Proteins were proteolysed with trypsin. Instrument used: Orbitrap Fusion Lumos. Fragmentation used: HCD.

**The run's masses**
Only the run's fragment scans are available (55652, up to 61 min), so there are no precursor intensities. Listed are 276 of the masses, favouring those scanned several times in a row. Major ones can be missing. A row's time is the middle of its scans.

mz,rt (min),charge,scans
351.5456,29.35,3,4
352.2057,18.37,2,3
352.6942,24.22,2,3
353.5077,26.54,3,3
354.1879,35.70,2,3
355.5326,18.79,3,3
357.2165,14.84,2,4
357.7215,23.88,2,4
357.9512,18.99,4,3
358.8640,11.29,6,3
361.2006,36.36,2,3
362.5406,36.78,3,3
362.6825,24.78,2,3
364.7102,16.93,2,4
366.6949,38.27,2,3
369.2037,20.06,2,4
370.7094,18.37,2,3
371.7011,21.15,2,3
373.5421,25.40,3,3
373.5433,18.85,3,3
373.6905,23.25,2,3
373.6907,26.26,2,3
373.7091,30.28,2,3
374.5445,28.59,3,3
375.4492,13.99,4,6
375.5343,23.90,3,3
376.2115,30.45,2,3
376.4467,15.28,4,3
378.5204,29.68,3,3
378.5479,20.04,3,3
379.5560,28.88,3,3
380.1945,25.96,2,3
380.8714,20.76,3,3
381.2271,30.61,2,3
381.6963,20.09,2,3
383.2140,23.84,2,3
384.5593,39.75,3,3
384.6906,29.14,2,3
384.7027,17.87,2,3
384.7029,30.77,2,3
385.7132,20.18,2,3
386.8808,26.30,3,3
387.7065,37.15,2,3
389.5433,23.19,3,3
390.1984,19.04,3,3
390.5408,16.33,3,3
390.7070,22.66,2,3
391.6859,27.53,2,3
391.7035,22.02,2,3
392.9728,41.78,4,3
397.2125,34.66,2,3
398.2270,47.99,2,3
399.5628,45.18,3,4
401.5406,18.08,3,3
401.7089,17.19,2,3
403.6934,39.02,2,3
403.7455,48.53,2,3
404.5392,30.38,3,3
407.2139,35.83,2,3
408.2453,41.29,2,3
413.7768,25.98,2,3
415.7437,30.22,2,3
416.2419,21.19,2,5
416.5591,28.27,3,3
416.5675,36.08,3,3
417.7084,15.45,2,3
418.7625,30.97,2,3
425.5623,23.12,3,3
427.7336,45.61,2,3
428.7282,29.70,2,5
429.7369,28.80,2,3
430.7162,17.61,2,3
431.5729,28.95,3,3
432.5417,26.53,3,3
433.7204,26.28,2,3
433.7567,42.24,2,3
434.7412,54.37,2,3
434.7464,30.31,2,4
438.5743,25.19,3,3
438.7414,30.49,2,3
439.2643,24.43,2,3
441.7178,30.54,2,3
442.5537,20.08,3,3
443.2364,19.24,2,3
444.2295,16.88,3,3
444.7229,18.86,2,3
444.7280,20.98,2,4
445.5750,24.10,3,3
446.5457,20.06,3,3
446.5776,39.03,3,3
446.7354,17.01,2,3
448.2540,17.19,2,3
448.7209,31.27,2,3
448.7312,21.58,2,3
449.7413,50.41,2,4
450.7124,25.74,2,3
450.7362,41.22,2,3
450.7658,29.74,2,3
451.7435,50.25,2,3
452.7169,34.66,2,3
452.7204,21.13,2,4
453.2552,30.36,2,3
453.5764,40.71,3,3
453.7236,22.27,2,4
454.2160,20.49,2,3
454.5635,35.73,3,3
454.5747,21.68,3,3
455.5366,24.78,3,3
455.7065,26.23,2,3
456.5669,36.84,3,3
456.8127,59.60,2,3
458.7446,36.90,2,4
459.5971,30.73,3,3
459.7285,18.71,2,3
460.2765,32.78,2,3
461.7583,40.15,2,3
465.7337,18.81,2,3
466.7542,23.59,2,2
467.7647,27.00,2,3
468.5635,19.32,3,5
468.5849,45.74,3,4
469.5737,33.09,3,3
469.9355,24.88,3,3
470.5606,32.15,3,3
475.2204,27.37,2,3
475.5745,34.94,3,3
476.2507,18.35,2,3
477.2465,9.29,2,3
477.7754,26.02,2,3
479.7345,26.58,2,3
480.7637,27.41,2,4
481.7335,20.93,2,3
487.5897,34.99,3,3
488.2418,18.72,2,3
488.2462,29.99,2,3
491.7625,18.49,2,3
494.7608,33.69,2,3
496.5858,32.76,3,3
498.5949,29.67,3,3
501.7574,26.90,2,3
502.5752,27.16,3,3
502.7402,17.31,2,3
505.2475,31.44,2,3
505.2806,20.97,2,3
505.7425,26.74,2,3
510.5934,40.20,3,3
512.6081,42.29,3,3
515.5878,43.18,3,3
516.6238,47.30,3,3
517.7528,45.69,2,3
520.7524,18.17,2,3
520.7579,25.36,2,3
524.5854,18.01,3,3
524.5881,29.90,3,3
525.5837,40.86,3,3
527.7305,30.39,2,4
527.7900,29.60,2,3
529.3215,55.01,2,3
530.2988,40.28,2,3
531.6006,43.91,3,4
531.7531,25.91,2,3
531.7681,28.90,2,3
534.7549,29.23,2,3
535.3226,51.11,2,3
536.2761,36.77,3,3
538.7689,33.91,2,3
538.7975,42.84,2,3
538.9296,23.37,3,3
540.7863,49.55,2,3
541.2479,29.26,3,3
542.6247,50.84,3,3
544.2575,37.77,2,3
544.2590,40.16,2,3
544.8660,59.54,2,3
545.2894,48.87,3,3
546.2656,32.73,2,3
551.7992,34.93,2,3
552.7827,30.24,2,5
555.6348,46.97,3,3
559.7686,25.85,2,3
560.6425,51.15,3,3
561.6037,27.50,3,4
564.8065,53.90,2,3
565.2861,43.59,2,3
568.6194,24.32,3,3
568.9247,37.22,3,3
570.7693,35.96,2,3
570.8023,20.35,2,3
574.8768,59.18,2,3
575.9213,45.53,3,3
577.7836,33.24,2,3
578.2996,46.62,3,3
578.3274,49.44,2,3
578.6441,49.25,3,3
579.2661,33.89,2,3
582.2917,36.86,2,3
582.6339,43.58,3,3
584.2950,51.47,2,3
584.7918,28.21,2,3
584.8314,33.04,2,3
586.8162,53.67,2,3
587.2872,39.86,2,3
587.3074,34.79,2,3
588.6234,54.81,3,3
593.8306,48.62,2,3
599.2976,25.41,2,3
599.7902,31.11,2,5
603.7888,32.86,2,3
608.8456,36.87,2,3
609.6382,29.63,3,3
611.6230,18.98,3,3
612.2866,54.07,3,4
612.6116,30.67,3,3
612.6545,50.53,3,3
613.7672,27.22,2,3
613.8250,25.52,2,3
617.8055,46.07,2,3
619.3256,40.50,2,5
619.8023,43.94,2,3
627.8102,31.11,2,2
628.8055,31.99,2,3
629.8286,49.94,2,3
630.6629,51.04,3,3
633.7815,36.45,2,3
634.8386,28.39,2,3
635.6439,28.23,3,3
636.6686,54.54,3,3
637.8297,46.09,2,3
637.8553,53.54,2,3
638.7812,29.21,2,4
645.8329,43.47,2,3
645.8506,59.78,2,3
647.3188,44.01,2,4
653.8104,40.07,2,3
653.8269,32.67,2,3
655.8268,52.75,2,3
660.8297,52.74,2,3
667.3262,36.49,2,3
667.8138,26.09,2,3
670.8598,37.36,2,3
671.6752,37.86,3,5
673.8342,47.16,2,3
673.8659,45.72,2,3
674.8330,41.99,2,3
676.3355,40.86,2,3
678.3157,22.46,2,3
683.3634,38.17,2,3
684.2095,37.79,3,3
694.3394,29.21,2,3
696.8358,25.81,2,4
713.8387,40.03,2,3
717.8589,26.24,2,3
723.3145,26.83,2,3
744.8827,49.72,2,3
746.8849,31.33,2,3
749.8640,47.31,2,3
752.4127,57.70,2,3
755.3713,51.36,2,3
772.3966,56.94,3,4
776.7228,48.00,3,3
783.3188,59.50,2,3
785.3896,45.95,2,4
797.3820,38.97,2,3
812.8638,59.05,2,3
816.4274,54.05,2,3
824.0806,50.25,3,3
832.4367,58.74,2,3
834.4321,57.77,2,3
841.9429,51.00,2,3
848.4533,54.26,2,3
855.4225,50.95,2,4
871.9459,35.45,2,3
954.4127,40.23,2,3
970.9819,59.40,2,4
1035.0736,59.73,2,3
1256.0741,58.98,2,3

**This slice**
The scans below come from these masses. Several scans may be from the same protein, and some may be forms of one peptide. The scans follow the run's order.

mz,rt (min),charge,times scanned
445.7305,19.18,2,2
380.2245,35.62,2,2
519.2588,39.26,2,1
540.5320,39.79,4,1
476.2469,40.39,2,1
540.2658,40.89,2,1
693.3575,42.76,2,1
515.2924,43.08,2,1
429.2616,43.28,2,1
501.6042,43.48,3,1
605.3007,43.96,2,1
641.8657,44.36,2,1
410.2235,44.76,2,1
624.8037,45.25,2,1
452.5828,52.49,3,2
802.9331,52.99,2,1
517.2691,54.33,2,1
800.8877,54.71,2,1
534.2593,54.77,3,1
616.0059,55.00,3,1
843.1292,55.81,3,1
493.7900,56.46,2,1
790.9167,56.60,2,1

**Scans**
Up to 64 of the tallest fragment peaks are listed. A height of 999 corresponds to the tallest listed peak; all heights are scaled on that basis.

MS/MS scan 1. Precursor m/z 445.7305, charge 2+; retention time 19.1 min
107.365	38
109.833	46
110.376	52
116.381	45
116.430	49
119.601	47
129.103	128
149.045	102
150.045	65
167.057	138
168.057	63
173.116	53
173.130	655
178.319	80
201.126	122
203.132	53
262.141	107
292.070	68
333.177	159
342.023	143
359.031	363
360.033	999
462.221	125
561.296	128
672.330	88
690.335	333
Peptide candidates:
* TVEVEADK, 99%
Peak labels:
y2 +DK 262.141
y3 +A 333.177
y4 +E 462.221
y5 +V 561.296
y6 +E 690.335
b2 +TV 201.126
y1-H2O 129.103
y6-H2O 672.330
a2 173.130

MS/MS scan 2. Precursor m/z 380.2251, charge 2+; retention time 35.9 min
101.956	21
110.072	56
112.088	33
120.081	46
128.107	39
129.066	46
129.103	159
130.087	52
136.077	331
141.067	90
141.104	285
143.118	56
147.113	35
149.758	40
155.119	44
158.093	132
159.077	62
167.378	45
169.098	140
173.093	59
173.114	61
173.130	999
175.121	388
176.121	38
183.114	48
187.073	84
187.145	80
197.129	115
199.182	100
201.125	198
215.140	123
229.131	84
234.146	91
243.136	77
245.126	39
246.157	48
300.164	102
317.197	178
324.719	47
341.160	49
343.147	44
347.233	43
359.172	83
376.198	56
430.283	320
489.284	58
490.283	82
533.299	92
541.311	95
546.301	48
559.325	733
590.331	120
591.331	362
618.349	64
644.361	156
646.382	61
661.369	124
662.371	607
Peptide candidates:
* SLEIAAR, 85%
Peak labels:
y1 +R 175.121
y2 +A 246.157
y3 +A 317.197
y4 +I 430.283
y5 +E 559.325
b2 +SL 201.125
y1-NH3 158.093
y2-NH3 229.131
y5-H2O 541.311
b2-H2O 183.114
a2 173.130
LE-CO internal 215.140
LE internal 243.136
immonium R-NH3 112.088

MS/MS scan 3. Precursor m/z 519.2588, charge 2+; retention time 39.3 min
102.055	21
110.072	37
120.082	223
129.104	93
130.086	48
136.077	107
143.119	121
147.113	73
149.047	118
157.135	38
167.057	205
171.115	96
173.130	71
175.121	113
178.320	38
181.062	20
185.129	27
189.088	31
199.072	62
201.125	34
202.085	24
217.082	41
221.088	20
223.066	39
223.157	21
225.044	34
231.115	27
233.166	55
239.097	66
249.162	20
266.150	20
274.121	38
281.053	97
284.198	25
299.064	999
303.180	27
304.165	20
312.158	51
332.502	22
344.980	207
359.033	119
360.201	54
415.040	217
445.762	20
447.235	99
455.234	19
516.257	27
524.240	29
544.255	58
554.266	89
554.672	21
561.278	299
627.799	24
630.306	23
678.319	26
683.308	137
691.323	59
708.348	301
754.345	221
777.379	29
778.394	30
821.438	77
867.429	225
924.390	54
Peptide candidates:
* ESLFNSGQR, 99%
Peak labels:
y1 +R 175.121
y2 +Q 303.180
y3 +G 360.201
y4 +S 447.235
y5 +N 561.278
y6 +F 708.348
y7 +L 821.438
b2 +ES 217.082
b6 678.319
y5-NH3 544.255
y6-NH3 691.323
b2-H2O 199.072
b3-H2O 312.158
a1 102.055
a2 189.088
immonium F 120.082

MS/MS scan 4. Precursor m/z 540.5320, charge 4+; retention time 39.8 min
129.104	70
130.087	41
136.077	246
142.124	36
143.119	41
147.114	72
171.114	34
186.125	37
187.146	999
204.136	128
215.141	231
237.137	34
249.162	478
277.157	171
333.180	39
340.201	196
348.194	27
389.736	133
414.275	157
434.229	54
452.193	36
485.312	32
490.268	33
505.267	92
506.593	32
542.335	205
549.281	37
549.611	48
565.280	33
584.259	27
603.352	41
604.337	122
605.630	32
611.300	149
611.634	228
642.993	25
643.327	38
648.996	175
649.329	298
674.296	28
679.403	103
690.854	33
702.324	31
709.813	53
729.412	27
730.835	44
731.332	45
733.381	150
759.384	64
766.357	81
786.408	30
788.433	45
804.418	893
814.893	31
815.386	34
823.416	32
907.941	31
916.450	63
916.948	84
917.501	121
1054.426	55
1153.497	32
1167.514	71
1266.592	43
Peptide candidates:
* TIIGEGAHNQGTSDVHGAPLGK, 99%
Peak labels:
y1 +K 147.114
y2 +G 204.136
y4 +PL 414.275
y5 +A 485.312
y6 +G 542.335
y7²⁺ +H 340.201
y8²⁺ +V 389.736
y14²⁺ 690.854
y15²⁺ +H 759.384
y15³⁺ 506.593
y17²⁺ +GA 823.416
y17³⁺ 549.281
y19²⁺ +GE 916.450
y19³⁺ 611.300
y20³⁺ +I 648.996
b2 +TI 215.141
y1-H2O 129.104
y1-NH3 130.087
y2-H2O 186.125
y17-NH3²⁺ 814.893
y19-NH3²⁺ 907.941
a2 187.146
IG-CO internal 143.119
IG internal 171.114
VH internal 237.137
y17³⁺+i 549.611
y19³⁺+i 611.634
y20³⁺+i 649.329
y19²⁺+i 916.948

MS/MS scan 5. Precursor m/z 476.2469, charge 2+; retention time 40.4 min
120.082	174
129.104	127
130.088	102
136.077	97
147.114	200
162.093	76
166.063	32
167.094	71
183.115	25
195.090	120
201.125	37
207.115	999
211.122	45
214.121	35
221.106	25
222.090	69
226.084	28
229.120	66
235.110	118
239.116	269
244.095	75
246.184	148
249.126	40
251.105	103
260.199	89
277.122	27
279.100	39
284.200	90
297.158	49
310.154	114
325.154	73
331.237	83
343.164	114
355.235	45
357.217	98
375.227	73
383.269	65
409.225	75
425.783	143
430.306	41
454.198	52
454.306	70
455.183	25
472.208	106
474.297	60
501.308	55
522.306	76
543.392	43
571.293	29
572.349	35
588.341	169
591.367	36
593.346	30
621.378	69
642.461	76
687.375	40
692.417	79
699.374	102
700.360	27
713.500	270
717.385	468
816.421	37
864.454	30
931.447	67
Peptide candidates:
* SFENVEVK, 99%
Peak labels:
y1 +K 147.114
y2 +V 246.184
y3 +E 375.227
y4 +V 474.297
y5 +N 588.341
y6 +E 717.385
y7 +F 864.454
b2 +SF 235.110
y1-H2O 129.104
y1-NH3 130.088
y3-H2O 357.217
y6-H2O 699.374
y6-NH3 700.360
a2 207.115
VE-CO internal 201.125
NV internal 214.121
EN-H2O internal 226.084
VE internal 229.120
EN internal 244.095
FE-CO internal 249.126
FE internal 277.122
ENV-H2O internal 325.154
ENV internal 343.164
ENVE internal 472.208
immonium F 120.082
Another precursor seems to contribute: THAVLVALK/2 at m/z 476.31, with b2 239.116, y2 260.199, b3 310.154, y3 331.237, b4 409.225, y4 430.306, b5 522.306, y5 543.392, b6 621.378, y6 642.461, b7 692.417, y7 713.500

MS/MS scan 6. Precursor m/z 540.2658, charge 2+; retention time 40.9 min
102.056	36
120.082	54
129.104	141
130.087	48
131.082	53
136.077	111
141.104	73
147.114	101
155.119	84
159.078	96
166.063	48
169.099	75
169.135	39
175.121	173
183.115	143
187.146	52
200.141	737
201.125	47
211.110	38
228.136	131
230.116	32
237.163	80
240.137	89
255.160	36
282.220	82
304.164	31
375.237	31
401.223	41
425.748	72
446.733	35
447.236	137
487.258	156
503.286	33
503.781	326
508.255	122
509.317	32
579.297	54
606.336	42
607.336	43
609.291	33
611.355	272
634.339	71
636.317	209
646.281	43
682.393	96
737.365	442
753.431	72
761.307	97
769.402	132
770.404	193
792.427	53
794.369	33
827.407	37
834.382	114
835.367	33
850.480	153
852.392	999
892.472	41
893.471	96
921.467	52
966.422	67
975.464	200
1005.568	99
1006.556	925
Peptide candidates:
* NIDTGAGFER, 99%
Peak labels:
y1 +R 175.121
y2 +E 304.164
y4 +GF 508.255
y5 +A 579.297
y6 +G 636.317
y7 +T 737.365
y8 +D 852.392
b2 +NI 228.136
y8-H2O 834.382
y8-NH3 835.367
b2-NH3 211.110
a2 200.141
TGA internal 230.116
immonium E 102.056
immonium F 120.082

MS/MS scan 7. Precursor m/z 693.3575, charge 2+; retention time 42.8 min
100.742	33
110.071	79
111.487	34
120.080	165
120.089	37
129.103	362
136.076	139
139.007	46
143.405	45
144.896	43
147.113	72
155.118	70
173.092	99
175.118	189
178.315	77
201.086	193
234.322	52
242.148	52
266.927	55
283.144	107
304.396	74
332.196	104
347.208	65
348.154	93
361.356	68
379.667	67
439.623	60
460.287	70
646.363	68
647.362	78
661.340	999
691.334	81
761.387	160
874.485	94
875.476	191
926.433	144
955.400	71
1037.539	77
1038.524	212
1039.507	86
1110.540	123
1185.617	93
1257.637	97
Peptide candidates:
* AEFYLDTNQKR isolated at M+1, 99%
Peak labels:
y1 +R 175.118
y5 646.363
y6 +D 761.387
y8 +YL 1037.539
b2 +AE 201.086
b3 +F 348.154
a2 173.092
immonium F 120.080
immonium Y 136.076
y5+i 647.362

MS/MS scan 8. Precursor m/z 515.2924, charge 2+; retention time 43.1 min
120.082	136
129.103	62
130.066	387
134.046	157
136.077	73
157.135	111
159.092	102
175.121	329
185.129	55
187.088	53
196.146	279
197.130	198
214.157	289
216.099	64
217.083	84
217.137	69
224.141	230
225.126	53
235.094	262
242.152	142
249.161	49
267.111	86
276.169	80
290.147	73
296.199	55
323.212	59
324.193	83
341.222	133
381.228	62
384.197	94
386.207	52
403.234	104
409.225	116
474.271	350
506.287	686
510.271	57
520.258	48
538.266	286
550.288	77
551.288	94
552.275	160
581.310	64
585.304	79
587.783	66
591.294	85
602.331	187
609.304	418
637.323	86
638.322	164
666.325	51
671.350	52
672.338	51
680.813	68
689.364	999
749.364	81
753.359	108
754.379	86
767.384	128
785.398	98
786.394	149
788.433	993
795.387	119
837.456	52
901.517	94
Peptide candidates:
* QLVSQALDR, 99%
Peak labels:
y1 +R 175.121
y2 +D 290.147
y3 +L 403.234
y4 +A 474.271
y5 +Q 602.331
y6 +S 689.364
y7 +V 788.433
y8 +L 901.517
b2 +QL 242.152
b3 +V 341.222
y3-NH3 386.207
y5-NH3 585.304
y6-H2O 671.350
y6-NH3 672.338
b2-H2O 224.141
b2-NH3 225.126
b3-H2O 323.212
b3-NH3 324.193
b8-H2O 837.456
a2 214.157
parent-H2O²⁺ 506.287
AL-CO internal 157.135
AL internal 185.129
SQ internal 216.099

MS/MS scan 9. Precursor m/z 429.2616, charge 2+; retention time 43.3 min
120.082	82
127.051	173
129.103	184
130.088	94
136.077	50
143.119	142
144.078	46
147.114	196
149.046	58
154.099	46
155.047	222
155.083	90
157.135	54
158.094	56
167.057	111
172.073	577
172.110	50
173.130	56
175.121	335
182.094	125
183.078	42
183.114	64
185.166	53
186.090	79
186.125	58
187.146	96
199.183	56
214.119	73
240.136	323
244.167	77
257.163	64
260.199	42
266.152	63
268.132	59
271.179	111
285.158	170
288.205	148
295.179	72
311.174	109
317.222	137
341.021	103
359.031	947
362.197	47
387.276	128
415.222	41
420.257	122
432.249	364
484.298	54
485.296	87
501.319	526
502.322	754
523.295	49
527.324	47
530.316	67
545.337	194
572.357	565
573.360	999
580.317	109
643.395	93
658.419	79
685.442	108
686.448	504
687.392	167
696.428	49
Peptide candidates:
* QAIIN[Deamidated]GIK, 99%
Peak labels:
y1 +K 147.114
y2 +I 260.199
y3 +G 317.222
y4 +N[Deamidated] 432.249
y5 +I 545.337
y6 +I 658.419
y1-H2O 129.103
y1-NH3 130.088
y4-NH3 415.222
b2-H2O 182.094
b2-NH3 183.078
b3-H2O 295.179
b5-H2O 523.295
b6-H2O 580.317
a2 172.110
parent-H2O²⁺ 420.257

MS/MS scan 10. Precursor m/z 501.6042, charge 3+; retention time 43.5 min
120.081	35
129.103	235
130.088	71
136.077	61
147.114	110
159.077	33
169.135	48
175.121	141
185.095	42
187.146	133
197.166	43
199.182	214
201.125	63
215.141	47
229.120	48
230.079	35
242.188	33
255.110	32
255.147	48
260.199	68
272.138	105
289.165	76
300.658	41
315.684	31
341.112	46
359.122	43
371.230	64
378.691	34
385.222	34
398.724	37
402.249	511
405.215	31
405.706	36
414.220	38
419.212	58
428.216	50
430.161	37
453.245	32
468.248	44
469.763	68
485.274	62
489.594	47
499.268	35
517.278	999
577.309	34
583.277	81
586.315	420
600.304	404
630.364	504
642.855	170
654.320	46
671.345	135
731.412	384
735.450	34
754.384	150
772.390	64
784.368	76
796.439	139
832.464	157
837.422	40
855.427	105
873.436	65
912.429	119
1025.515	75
Peptide candidates:
* KIENDATTLDLNR, 99%
Peak labels:
y1 +R 175.121
y2 +N 289.165
y3 +L 402.249
y4 +D 517.278
y5 +L 630.364
y5²⁺ 315.684
y6 +T 731.412
y7 +T 832.464
b2 +KI 242.188
b3 +E 371.230
b4 +N 485.274
b5 +D 600.304
b5²⁺ 300.658
b6 +A 671.345
b7 +T 772.390
b8 +T 873.436
y2-NH3 272.138
y3-NH3 385.222
y4-H2O 499.268
b4-NH3 468.248
b5-NH3 583.277
b6-NH3 654.320
b7-H2O 754.384
b8-H2O 855.427
b8-H2O²⁺ 428.216
TL-CO internal 187.146
LD-CO internal 201.125
TL internal 215.141
LD internal 229.120
ND internal 230.079
END-H2O internal 341.112
END internal 359.122
ENDA internal 430.161

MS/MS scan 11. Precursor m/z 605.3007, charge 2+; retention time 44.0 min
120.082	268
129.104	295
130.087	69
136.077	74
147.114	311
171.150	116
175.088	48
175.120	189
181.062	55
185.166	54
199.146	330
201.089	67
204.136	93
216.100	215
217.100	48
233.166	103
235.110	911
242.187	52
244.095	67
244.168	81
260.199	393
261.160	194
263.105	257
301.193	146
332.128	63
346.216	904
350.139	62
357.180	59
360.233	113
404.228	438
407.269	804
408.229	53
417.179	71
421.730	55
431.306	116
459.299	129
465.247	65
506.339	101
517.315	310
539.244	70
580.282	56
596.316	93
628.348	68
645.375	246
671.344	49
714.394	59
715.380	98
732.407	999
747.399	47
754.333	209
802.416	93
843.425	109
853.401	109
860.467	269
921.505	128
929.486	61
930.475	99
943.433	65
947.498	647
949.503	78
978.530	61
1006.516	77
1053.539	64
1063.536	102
Peptide candidates:
* DFSQSQLGTAR, 99%
Peak labels:
y1 +R 175.120
y4 +GTA 404.228
y5 +L 517.315
y6 +Q 645.375
y7 +S 732.407
y8 +Q 860.467
y9 +S 947.498
b2 +DF 263.105
b3 +S 350.139
y6-NH3 628.348
y7-H2O 714.394
y7-NH3 715.380
y8-H2O²⁺ 421.730
y9-H2O 929.486
y9-NH3 930.475
y9-H2O²⁺ 465.247
b3-H2O 332.128
a2 235.110
SQ internal 216.100
immonium F 120.082

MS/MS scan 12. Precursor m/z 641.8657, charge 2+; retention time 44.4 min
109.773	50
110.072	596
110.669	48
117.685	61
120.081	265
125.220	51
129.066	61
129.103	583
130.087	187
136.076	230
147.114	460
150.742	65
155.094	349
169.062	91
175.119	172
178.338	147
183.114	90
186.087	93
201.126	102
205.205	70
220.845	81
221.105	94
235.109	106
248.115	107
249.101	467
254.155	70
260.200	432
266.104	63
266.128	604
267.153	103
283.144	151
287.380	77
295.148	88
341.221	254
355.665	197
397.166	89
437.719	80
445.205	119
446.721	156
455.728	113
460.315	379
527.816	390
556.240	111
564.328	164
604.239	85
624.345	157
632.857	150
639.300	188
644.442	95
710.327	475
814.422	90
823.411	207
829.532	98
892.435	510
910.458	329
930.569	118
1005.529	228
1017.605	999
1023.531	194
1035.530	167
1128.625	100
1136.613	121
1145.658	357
Peptide candidates:
* HQSTANAISILK, 99%
Peak labels:
y1 +K 147.114
y2 +L 260.200
y4 +SI 460.315
y6 +AI 644.442
y8 +AN 829.532
y9 +T 930.569
y10 +S 1017.605
y11 +Q 1145.658
b2 +HQ 266.128
b6 639.300
b7 +A 710.327
b7²⁺ 355.665
b8 +I 823.411
b9 +S 910.458
b9²⁺ 455.728
b10 +I 1023.531
b11 +L 1136.613
y1-H2O 129.103
y1-NH3 130.087
y11-NH3 1128.625
y11-H2O²⁺ 564.328
b2-H2O 248.115
b2-NH3 249.101
b9-H2O 892.435
b9-H2O²⁺ 446.721
b10-H2O 1005.529
parent-H2O²⁺ 632.857
IS-H2O internal 183.114
AN internal 186.087
IS internal 201.126
immonium H 110.072

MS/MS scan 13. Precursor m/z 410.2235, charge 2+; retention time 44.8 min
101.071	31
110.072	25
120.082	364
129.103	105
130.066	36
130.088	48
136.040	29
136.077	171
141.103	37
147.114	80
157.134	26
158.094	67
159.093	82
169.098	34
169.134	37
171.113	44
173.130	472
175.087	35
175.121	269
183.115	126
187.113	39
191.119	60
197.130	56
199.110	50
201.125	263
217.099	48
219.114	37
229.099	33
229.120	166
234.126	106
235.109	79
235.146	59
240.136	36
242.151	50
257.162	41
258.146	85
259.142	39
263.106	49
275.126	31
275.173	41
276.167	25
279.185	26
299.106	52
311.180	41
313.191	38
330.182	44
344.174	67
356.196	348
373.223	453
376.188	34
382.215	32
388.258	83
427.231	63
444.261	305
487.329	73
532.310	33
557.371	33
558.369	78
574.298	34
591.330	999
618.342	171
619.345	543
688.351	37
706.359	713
Peptide candidates:
* IDFAPTR, 99%
Peak labels:
y1 +R 175.121
y2 +T 276.167
y3 +P 373.223
y4 +A 444.261
y5 +F 591.330
y6 +D 706.359
b2 +ID 229.120
b3 +F 376.188
y1-NH3 158.094
y2-NH3 259.142
y3-NH3 356.196
y4-NH3 427.231
y5-NH3 574.298
y6-H2O 688.351
a2 201.125
AP-CO internal 141.103
AP internal 169.098
PT-CO internal 171.113
FA-CO internal 191.119
PT internal 199.110
FA internal 219.114
DF-CO internal 235.109
DF internal 263.106
immonium F 120.082

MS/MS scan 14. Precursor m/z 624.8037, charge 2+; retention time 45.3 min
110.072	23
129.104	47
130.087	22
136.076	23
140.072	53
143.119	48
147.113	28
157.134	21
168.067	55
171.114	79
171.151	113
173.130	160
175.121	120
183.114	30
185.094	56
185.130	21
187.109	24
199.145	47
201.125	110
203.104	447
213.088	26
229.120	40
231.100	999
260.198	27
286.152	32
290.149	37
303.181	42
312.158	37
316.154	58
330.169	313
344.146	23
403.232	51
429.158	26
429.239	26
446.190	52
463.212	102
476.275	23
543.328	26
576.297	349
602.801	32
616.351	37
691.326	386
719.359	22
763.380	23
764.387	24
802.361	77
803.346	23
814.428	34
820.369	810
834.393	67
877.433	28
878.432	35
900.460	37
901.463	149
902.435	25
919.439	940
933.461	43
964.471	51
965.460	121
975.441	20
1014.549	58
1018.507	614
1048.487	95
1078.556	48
Peptide candidates:
* TEVVEDLC[Carbamidomethyl]QR, 99%
Peak labels:
y1 +R 175.121
y2 +Q 303.181
y3 +C[Carbamidomethyl] 463.212
y4 +L 576.297
y5 +D 691.326
y6 +E 820.369
y7 +V 919.439
y8 +V 1018.507
b2 +TE 231.100
b3 +V 330.169
b4 +V 429.239
y2-NH3 286.152
y3-NH3 446.190
y6-H2O 802.361
y6-NH3 803.346
b2-H2O 213.088
b3-H2O 312.158
a2 203.104
VV-CO internal 171.151
VV internal 199.145
EV-CO internal 201.125
EV internal 229.120
VED internal 344.146
Another precursor seems to contribute: VALSNM[Oxidation]NVIDR/2 at m/z 624.33, with b2 171.114, y2 290.149, y3 403.232, y5 616.351, y6 763.380, y7 877.433

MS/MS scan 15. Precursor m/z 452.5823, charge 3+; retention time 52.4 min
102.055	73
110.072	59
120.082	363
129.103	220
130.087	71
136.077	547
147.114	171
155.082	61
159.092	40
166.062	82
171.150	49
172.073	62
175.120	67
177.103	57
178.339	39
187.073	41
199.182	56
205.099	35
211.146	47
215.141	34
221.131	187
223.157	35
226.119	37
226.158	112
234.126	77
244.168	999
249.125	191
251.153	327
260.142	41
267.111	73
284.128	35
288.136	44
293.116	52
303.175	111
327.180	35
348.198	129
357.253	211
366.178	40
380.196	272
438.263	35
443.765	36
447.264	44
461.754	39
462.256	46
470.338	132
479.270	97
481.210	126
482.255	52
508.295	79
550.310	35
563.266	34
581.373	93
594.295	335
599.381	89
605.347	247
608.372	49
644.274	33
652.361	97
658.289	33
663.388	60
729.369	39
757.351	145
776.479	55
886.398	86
Peptide candidates:
* IHEVDYEILPK, 99%
Peak labels:
y1 +K 147.114
y2 +P 244.168
y3 +L 357.253
y4 +I 470.338
y5 +E 599.381
b2 +IH 251.153
b3 +E 380.196
b4 +V 479.270
b5 +D 594.295
b6 +Y 757.351
b7 +E 886.398
y1-H2O 129.103
y1-NH3 130.087
y2-H2O 226.158
y5-H2O 581.373
a2 223.157
LP internal 211.146
HE internal 267.111
YE internal 293.116
HEV internal 366.178
HEVD internal 481.210
immonium E 102.055
immonium H 110.072
immonium Y 136.077

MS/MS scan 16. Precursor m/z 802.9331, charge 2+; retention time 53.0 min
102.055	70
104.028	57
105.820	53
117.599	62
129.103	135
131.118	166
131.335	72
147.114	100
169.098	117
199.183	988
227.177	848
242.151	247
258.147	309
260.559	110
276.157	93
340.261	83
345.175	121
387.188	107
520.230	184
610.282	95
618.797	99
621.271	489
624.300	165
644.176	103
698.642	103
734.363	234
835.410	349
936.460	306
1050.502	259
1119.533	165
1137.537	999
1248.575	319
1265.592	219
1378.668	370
Peptide candidates:
* LILQSNTTLTDEEK, 99%
Peak labels:
y1 +K 147.114
y2 +E 276.157
y4 +DE 520.230
y5 +T 621.271
y6 +L 734.363
y7 +T 835.410
y8 +T 936.460
y9 +N 1050.502
y10 +S 1137.537
y11 +Q 1265.592
y12 +L 1378.668
b2 +LI 227.177
b3 +L 340.261
y1-H2O 129.103
y2-H2O 258.147
y3-H2O 387.188
y10-H2O 1119.533
y11-NH3 1248.575
y11-H2O²⁺ 624.300
a2 199.183
LQ internal 242.151
immonium E 102.055

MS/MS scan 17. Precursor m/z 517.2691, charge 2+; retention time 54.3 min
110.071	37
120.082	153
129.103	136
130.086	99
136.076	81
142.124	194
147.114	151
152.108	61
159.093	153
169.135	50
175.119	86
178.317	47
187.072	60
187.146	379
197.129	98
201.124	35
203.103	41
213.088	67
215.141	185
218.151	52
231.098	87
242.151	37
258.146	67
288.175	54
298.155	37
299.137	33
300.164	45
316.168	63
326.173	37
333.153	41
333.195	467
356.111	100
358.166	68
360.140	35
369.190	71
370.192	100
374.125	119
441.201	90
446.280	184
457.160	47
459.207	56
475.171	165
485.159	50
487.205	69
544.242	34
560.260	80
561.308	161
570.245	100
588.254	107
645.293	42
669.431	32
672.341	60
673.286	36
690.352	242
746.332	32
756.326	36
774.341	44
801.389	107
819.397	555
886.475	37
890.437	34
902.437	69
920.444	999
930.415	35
Peptide candidates:
* ITEEDLWK, 99%
Peak labels:
y1 +K 147.114
y2 +W 333.195
y3 +L 446.280
y4 +D 561.308
y5 +E 690.352
y6 +E 819.397
y7 +T 920.444
b2 +IT 215.141
b5 +EED 588.254
y1-H2O 129.103
y1-NH3 130.086
y2-NH3 316.168
y5-H2O 672.341
y6-H2O 801.389
y7-H2O 902.437
b2-H2O 197.129
b3-H2O 326.173
b5-H2O 570.245
a2 187.146
a5 560.260
TE-CO internal 203.103
TE-H2O internal 213.088
TE internal 231.098
EED-H2O internal 356.111
EDL internal 358.166
TEE internal 360.140
EED internal 374.125
TEED internal 475.171
EEDL internal 487.205
EDLW internal 544.242
immonium W 159.093

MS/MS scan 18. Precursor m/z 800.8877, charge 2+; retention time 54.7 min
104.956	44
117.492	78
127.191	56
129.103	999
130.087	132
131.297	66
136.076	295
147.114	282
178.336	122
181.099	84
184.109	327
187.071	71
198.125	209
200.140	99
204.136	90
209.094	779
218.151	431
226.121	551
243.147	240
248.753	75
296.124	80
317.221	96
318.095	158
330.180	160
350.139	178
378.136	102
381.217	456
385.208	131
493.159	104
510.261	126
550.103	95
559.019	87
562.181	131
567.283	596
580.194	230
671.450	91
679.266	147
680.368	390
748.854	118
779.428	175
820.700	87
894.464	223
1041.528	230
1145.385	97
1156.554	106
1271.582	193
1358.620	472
Peptide candidates:
* NKSDDFDVIGEYAK, 99%
Peak labels:
y1 +K 147.114
y2 +A 218.151
y3 +Y 381.217
y4 +E 510.261
y5 +G 567.283
y6 +I 680.368
y7 +V 779.428
y8 +D 894.464
y9 +F 1041.528
y10 +D 1156.554
y11 +D 1271.582
y12 +S 1358.620
b2 +NK 243.147
b3 +S 330.180
y1-H2O 129.103
y1-NH3 130.087
y2-H2O 200.140
b2-NH3 226.121
GE internal 187.071
SDD internal 318.095
GEY internal 350.139
DVIG internal 385.208
DDFD internal 493.159
immonium Y 136.076

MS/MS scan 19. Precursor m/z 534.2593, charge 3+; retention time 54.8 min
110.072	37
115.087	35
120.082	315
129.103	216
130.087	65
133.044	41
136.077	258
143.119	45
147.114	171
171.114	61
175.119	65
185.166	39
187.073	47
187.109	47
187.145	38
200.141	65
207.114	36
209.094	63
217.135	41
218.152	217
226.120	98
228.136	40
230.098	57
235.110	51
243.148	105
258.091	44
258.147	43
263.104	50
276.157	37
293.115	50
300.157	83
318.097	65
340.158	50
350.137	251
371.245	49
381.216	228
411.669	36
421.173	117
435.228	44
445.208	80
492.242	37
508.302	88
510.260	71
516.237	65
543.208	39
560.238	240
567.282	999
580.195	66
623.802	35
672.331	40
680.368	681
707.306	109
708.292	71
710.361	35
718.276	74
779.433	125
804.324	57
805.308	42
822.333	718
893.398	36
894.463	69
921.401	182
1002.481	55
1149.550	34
The same neutral mass as scan 18, in a different charge state and at about the same time. Recurring here: scan 18's y1, y2, y3, y4, y5, y6, y7 and y8.
Peptide candidates:
* NKSDDFDVIGEYAK, 99%
Peak labels:
y1 +K 147.114
y2 +A 218.152
y3 +Y 381.216
y4 +E 510.260
y5 +G 567.282
y6 +I 680.368
y7 +V 779.433
y8 +D 894.463
b2 +NK 243.148
b4 +SD 445.208
b5 +D 560.238
b6 +F 707.306
b7 +D 822.333
b7²⁺ 411.669
b8 +V 921.401
y1-H2O 129.103
y1-NH3 130.087
y2-H2O 200.141
b2-NH3 226.120
b5-NH3 543.208
b7-H2O 804.324
b7-NH3 805.308
IG-CO internal 143.119
IG internal 171.114
GE internal 187.073
YA-CO internal 207.114
YA internal 235.110
DF internal 263.104
EY internal 293.115
IGE internal 300.157
SDD internal 318.097
GEY internal 350.137
GEYA internal 421.173
immonium F 120.082
immonium Y 136.077

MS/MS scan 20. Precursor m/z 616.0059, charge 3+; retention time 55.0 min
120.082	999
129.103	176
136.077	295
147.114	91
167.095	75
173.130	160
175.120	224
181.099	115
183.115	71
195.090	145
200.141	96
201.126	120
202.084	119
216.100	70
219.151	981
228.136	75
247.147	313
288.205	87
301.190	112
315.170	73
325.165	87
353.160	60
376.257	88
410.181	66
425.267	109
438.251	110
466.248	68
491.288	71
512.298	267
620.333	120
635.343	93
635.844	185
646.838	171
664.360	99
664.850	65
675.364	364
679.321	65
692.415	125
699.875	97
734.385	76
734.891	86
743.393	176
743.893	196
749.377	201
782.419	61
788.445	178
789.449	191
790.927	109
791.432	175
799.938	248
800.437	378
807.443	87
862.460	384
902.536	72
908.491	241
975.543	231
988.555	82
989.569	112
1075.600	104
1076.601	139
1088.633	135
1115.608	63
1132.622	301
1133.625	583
Peptide candidates:
* LSNLDSQLILEEDKTK, 99%
Peak labels:
y1 +K 147.114
y3 +KT 376.257
y4 +D 491.288
y5 +E 620.333
y6 +E 749.377
y7 +L 862.460
y8 +I 975.543
y9 +L 1088.633
b2 +LS 201.126
b3 +N 315.170
y1-H2O 129.103
b2-H2O 183.115
b14-H2O²⁺ 790.927
a2 173.130
b14-H2O²⁺+i 791.432
Another precursor seems to contribute: FVLSAGHGSSLLYSHLR/3 at m/z 615.34, with y1 175.120, b2 247.147, y2 288.205, y3 425.267, y4 512.298, y5 675.364, y6 788.445, y9 1075.600, y10 1132.622

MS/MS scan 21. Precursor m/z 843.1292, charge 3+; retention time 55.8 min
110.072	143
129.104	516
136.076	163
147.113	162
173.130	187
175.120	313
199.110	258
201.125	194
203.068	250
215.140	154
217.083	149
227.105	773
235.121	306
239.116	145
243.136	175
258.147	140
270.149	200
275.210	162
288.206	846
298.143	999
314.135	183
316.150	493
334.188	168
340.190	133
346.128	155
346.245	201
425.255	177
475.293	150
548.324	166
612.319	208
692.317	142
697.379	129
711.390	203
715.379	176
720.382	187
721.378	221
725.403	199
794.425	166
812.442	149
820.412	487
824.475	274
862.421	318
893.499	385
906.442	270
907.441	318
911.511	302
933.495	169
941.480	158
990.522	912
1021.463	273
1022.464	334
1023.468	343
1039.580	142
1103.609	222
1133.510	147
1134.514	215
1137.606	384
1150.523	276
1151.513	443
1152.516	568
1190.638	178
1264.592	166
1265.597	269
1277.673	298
Peptide candidates:
* VPHTIYLSPEISSIGLSEEEAKK, 90%
Peak labels:
y1 +K 147.113
y2 +K 275.210
y3 +A 346.245
y4 +E 475.293
y7 +SEE 820.412
y8 +L 933.495
y9 +G 990.522
y10 +I 1103.609
y11 +S 1190.638
y12 +S 1277.673
b3 +VPH 334.188
b5 +TI 548.324
b6 +Y 711.390
b7 +L 824.475
b8 +S 911.511
b10 +PE 1137.606
y1-H2O 129.104
b8-H2O 893.499
SIG internal 258.147
SPE internal 314.135
PEI internal 340.190
SEE internal 346.128
PHTIY internal 612.319
PHTIYL internal 725.403
immonium H 110.072
immonium Y 136.076

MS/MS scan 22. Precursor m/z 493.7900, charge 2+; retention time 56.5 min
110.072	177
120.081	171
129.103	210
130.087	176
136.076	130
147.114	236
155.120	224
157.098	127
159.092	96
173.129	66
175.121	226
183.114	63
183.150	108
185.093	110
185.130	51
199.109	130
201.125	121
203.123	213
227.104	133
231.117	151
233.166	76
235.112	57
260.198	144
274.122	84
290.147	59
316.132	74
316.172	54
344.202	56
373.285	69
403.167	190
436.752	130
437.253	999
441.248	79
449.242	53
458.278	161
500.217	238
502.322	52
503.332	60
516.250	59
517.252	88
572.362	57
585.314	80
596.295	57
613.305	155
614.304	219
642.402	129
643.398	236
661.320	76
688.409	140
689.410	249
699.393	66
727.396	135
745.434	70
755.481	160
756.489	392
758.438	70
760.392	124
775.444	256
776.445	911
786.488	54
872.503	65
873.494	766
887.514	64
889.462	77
Peptide candidates:
* IPSWEILK isolated at M+1, 90%
Peak labels:
y1 +K 147.114
y2 +L 260.198
y3 +I 373.285
y4 +E 502.322
y5 +W 688.409
y6 +S 775.444
y7 +P 872.503
y7²⁺ 436.752
b5 613.305
y1-H2O 129.103
y1-NH3 130.087
a2 183.150
immonium W 159.092
y7²⁺+i 437.253
b5+i 614.304
y5+i 689.410
y6+i 776.445

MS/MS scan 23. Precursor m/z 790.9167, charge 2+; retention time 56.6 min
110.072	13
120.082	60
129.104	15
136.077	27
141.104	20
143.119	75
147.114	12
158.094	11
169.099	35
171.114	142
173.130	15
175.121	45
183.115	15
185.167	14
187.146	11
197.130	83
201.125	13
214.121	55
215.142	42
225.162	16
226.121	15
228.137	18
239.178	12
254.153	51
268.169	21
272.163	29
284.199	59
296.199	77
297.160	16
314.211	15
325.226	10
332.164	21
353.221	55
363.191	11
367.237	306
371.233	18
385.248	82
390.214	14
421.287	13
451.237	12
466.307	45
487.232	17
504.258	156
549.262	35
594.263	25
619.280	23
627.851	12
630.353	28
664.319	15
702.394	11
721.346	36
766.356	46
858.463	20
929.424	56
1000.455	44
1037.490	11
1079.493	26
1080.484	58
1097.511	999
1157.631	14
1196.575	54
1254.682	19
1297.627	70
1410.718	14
Peptide candidates:
* AVITVPAYFDNSQR, 99%
Peak labels:
y1 +R 175.121
y3 +SQ 390.214
y4 +N 504.258
y5 +D 619.280
y6 +F 766.356
y7 +Y 929.424
y8 +A 1000.455
y9 +P 1097.511
y9²⁺ 549.262
y10 +V 1196.575
y11 +T 1297.627
y12 +I 1410.718
b2 +AV 171.114
b3 +I 284.199
b4 +T 385.248
y1-NH3 158.094
y4-NH3 487.232
y9-H2O 1079.493
y9-NH3 1080.484
b4-H2O 367.237
b5-H2O 466.307
a2 143.119
PA-CO internal 141.104
PA internal 169.099
TV-CO internal 173.130
TV-H2O internal 183.115
IT-CO internal 187.146
VP internal 197.130
TV internal 201.125
IT internal 215.142
VPA internal 268.169
VIT-H2O internal 296.199
VIT internal 314.211
PAY internal 332.164
PAYFD internal 594.263
immonium F 120.082
immonium Y 136.077

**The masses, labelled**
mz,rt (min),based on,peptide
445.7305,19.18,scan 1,TVEVEADK
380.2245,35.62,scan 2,SLEIAAR
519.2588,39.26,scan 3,ESLFNSGQR
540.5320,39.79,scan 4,TIIGEGAHNQGTSDVHGAPLGK
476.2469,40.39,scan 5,SFENVEVK
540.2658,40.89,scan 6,NIDTGAGFER
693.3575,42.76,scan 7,AEFYLDTNQKR isolated at M+1
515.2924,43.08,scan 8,QLVSQALDR
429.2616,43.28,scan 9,QAIIN[Deamidated]GIK
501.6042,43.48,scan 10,KIENDATTLDLNR
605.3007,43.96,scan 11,DFSQSQLGTAR
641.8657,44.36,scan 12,HQSTANAISILK
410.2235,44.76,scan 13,IDFAPTR
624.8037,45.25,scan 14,TEVVEDLC[Carbamidomethyl]QR
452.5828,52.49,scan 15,IHEVDYEILPK
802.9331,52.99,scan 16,LILQSNTTLTDEEK
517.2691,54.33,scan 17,ITEEDLWK
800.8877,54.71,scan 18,NKSDDFDVIGEYAK
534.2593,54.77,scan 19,NKSDDFDVIGEYAK
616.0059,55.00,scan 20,LSNLDSQLILEEDKTK
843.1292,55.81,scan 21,VPHTIYLSPEISSIGLSEEEAKK
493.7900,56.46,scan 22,IPSWEILK isolated at M+1
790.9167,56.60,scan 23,AVITVPAYFDNSQR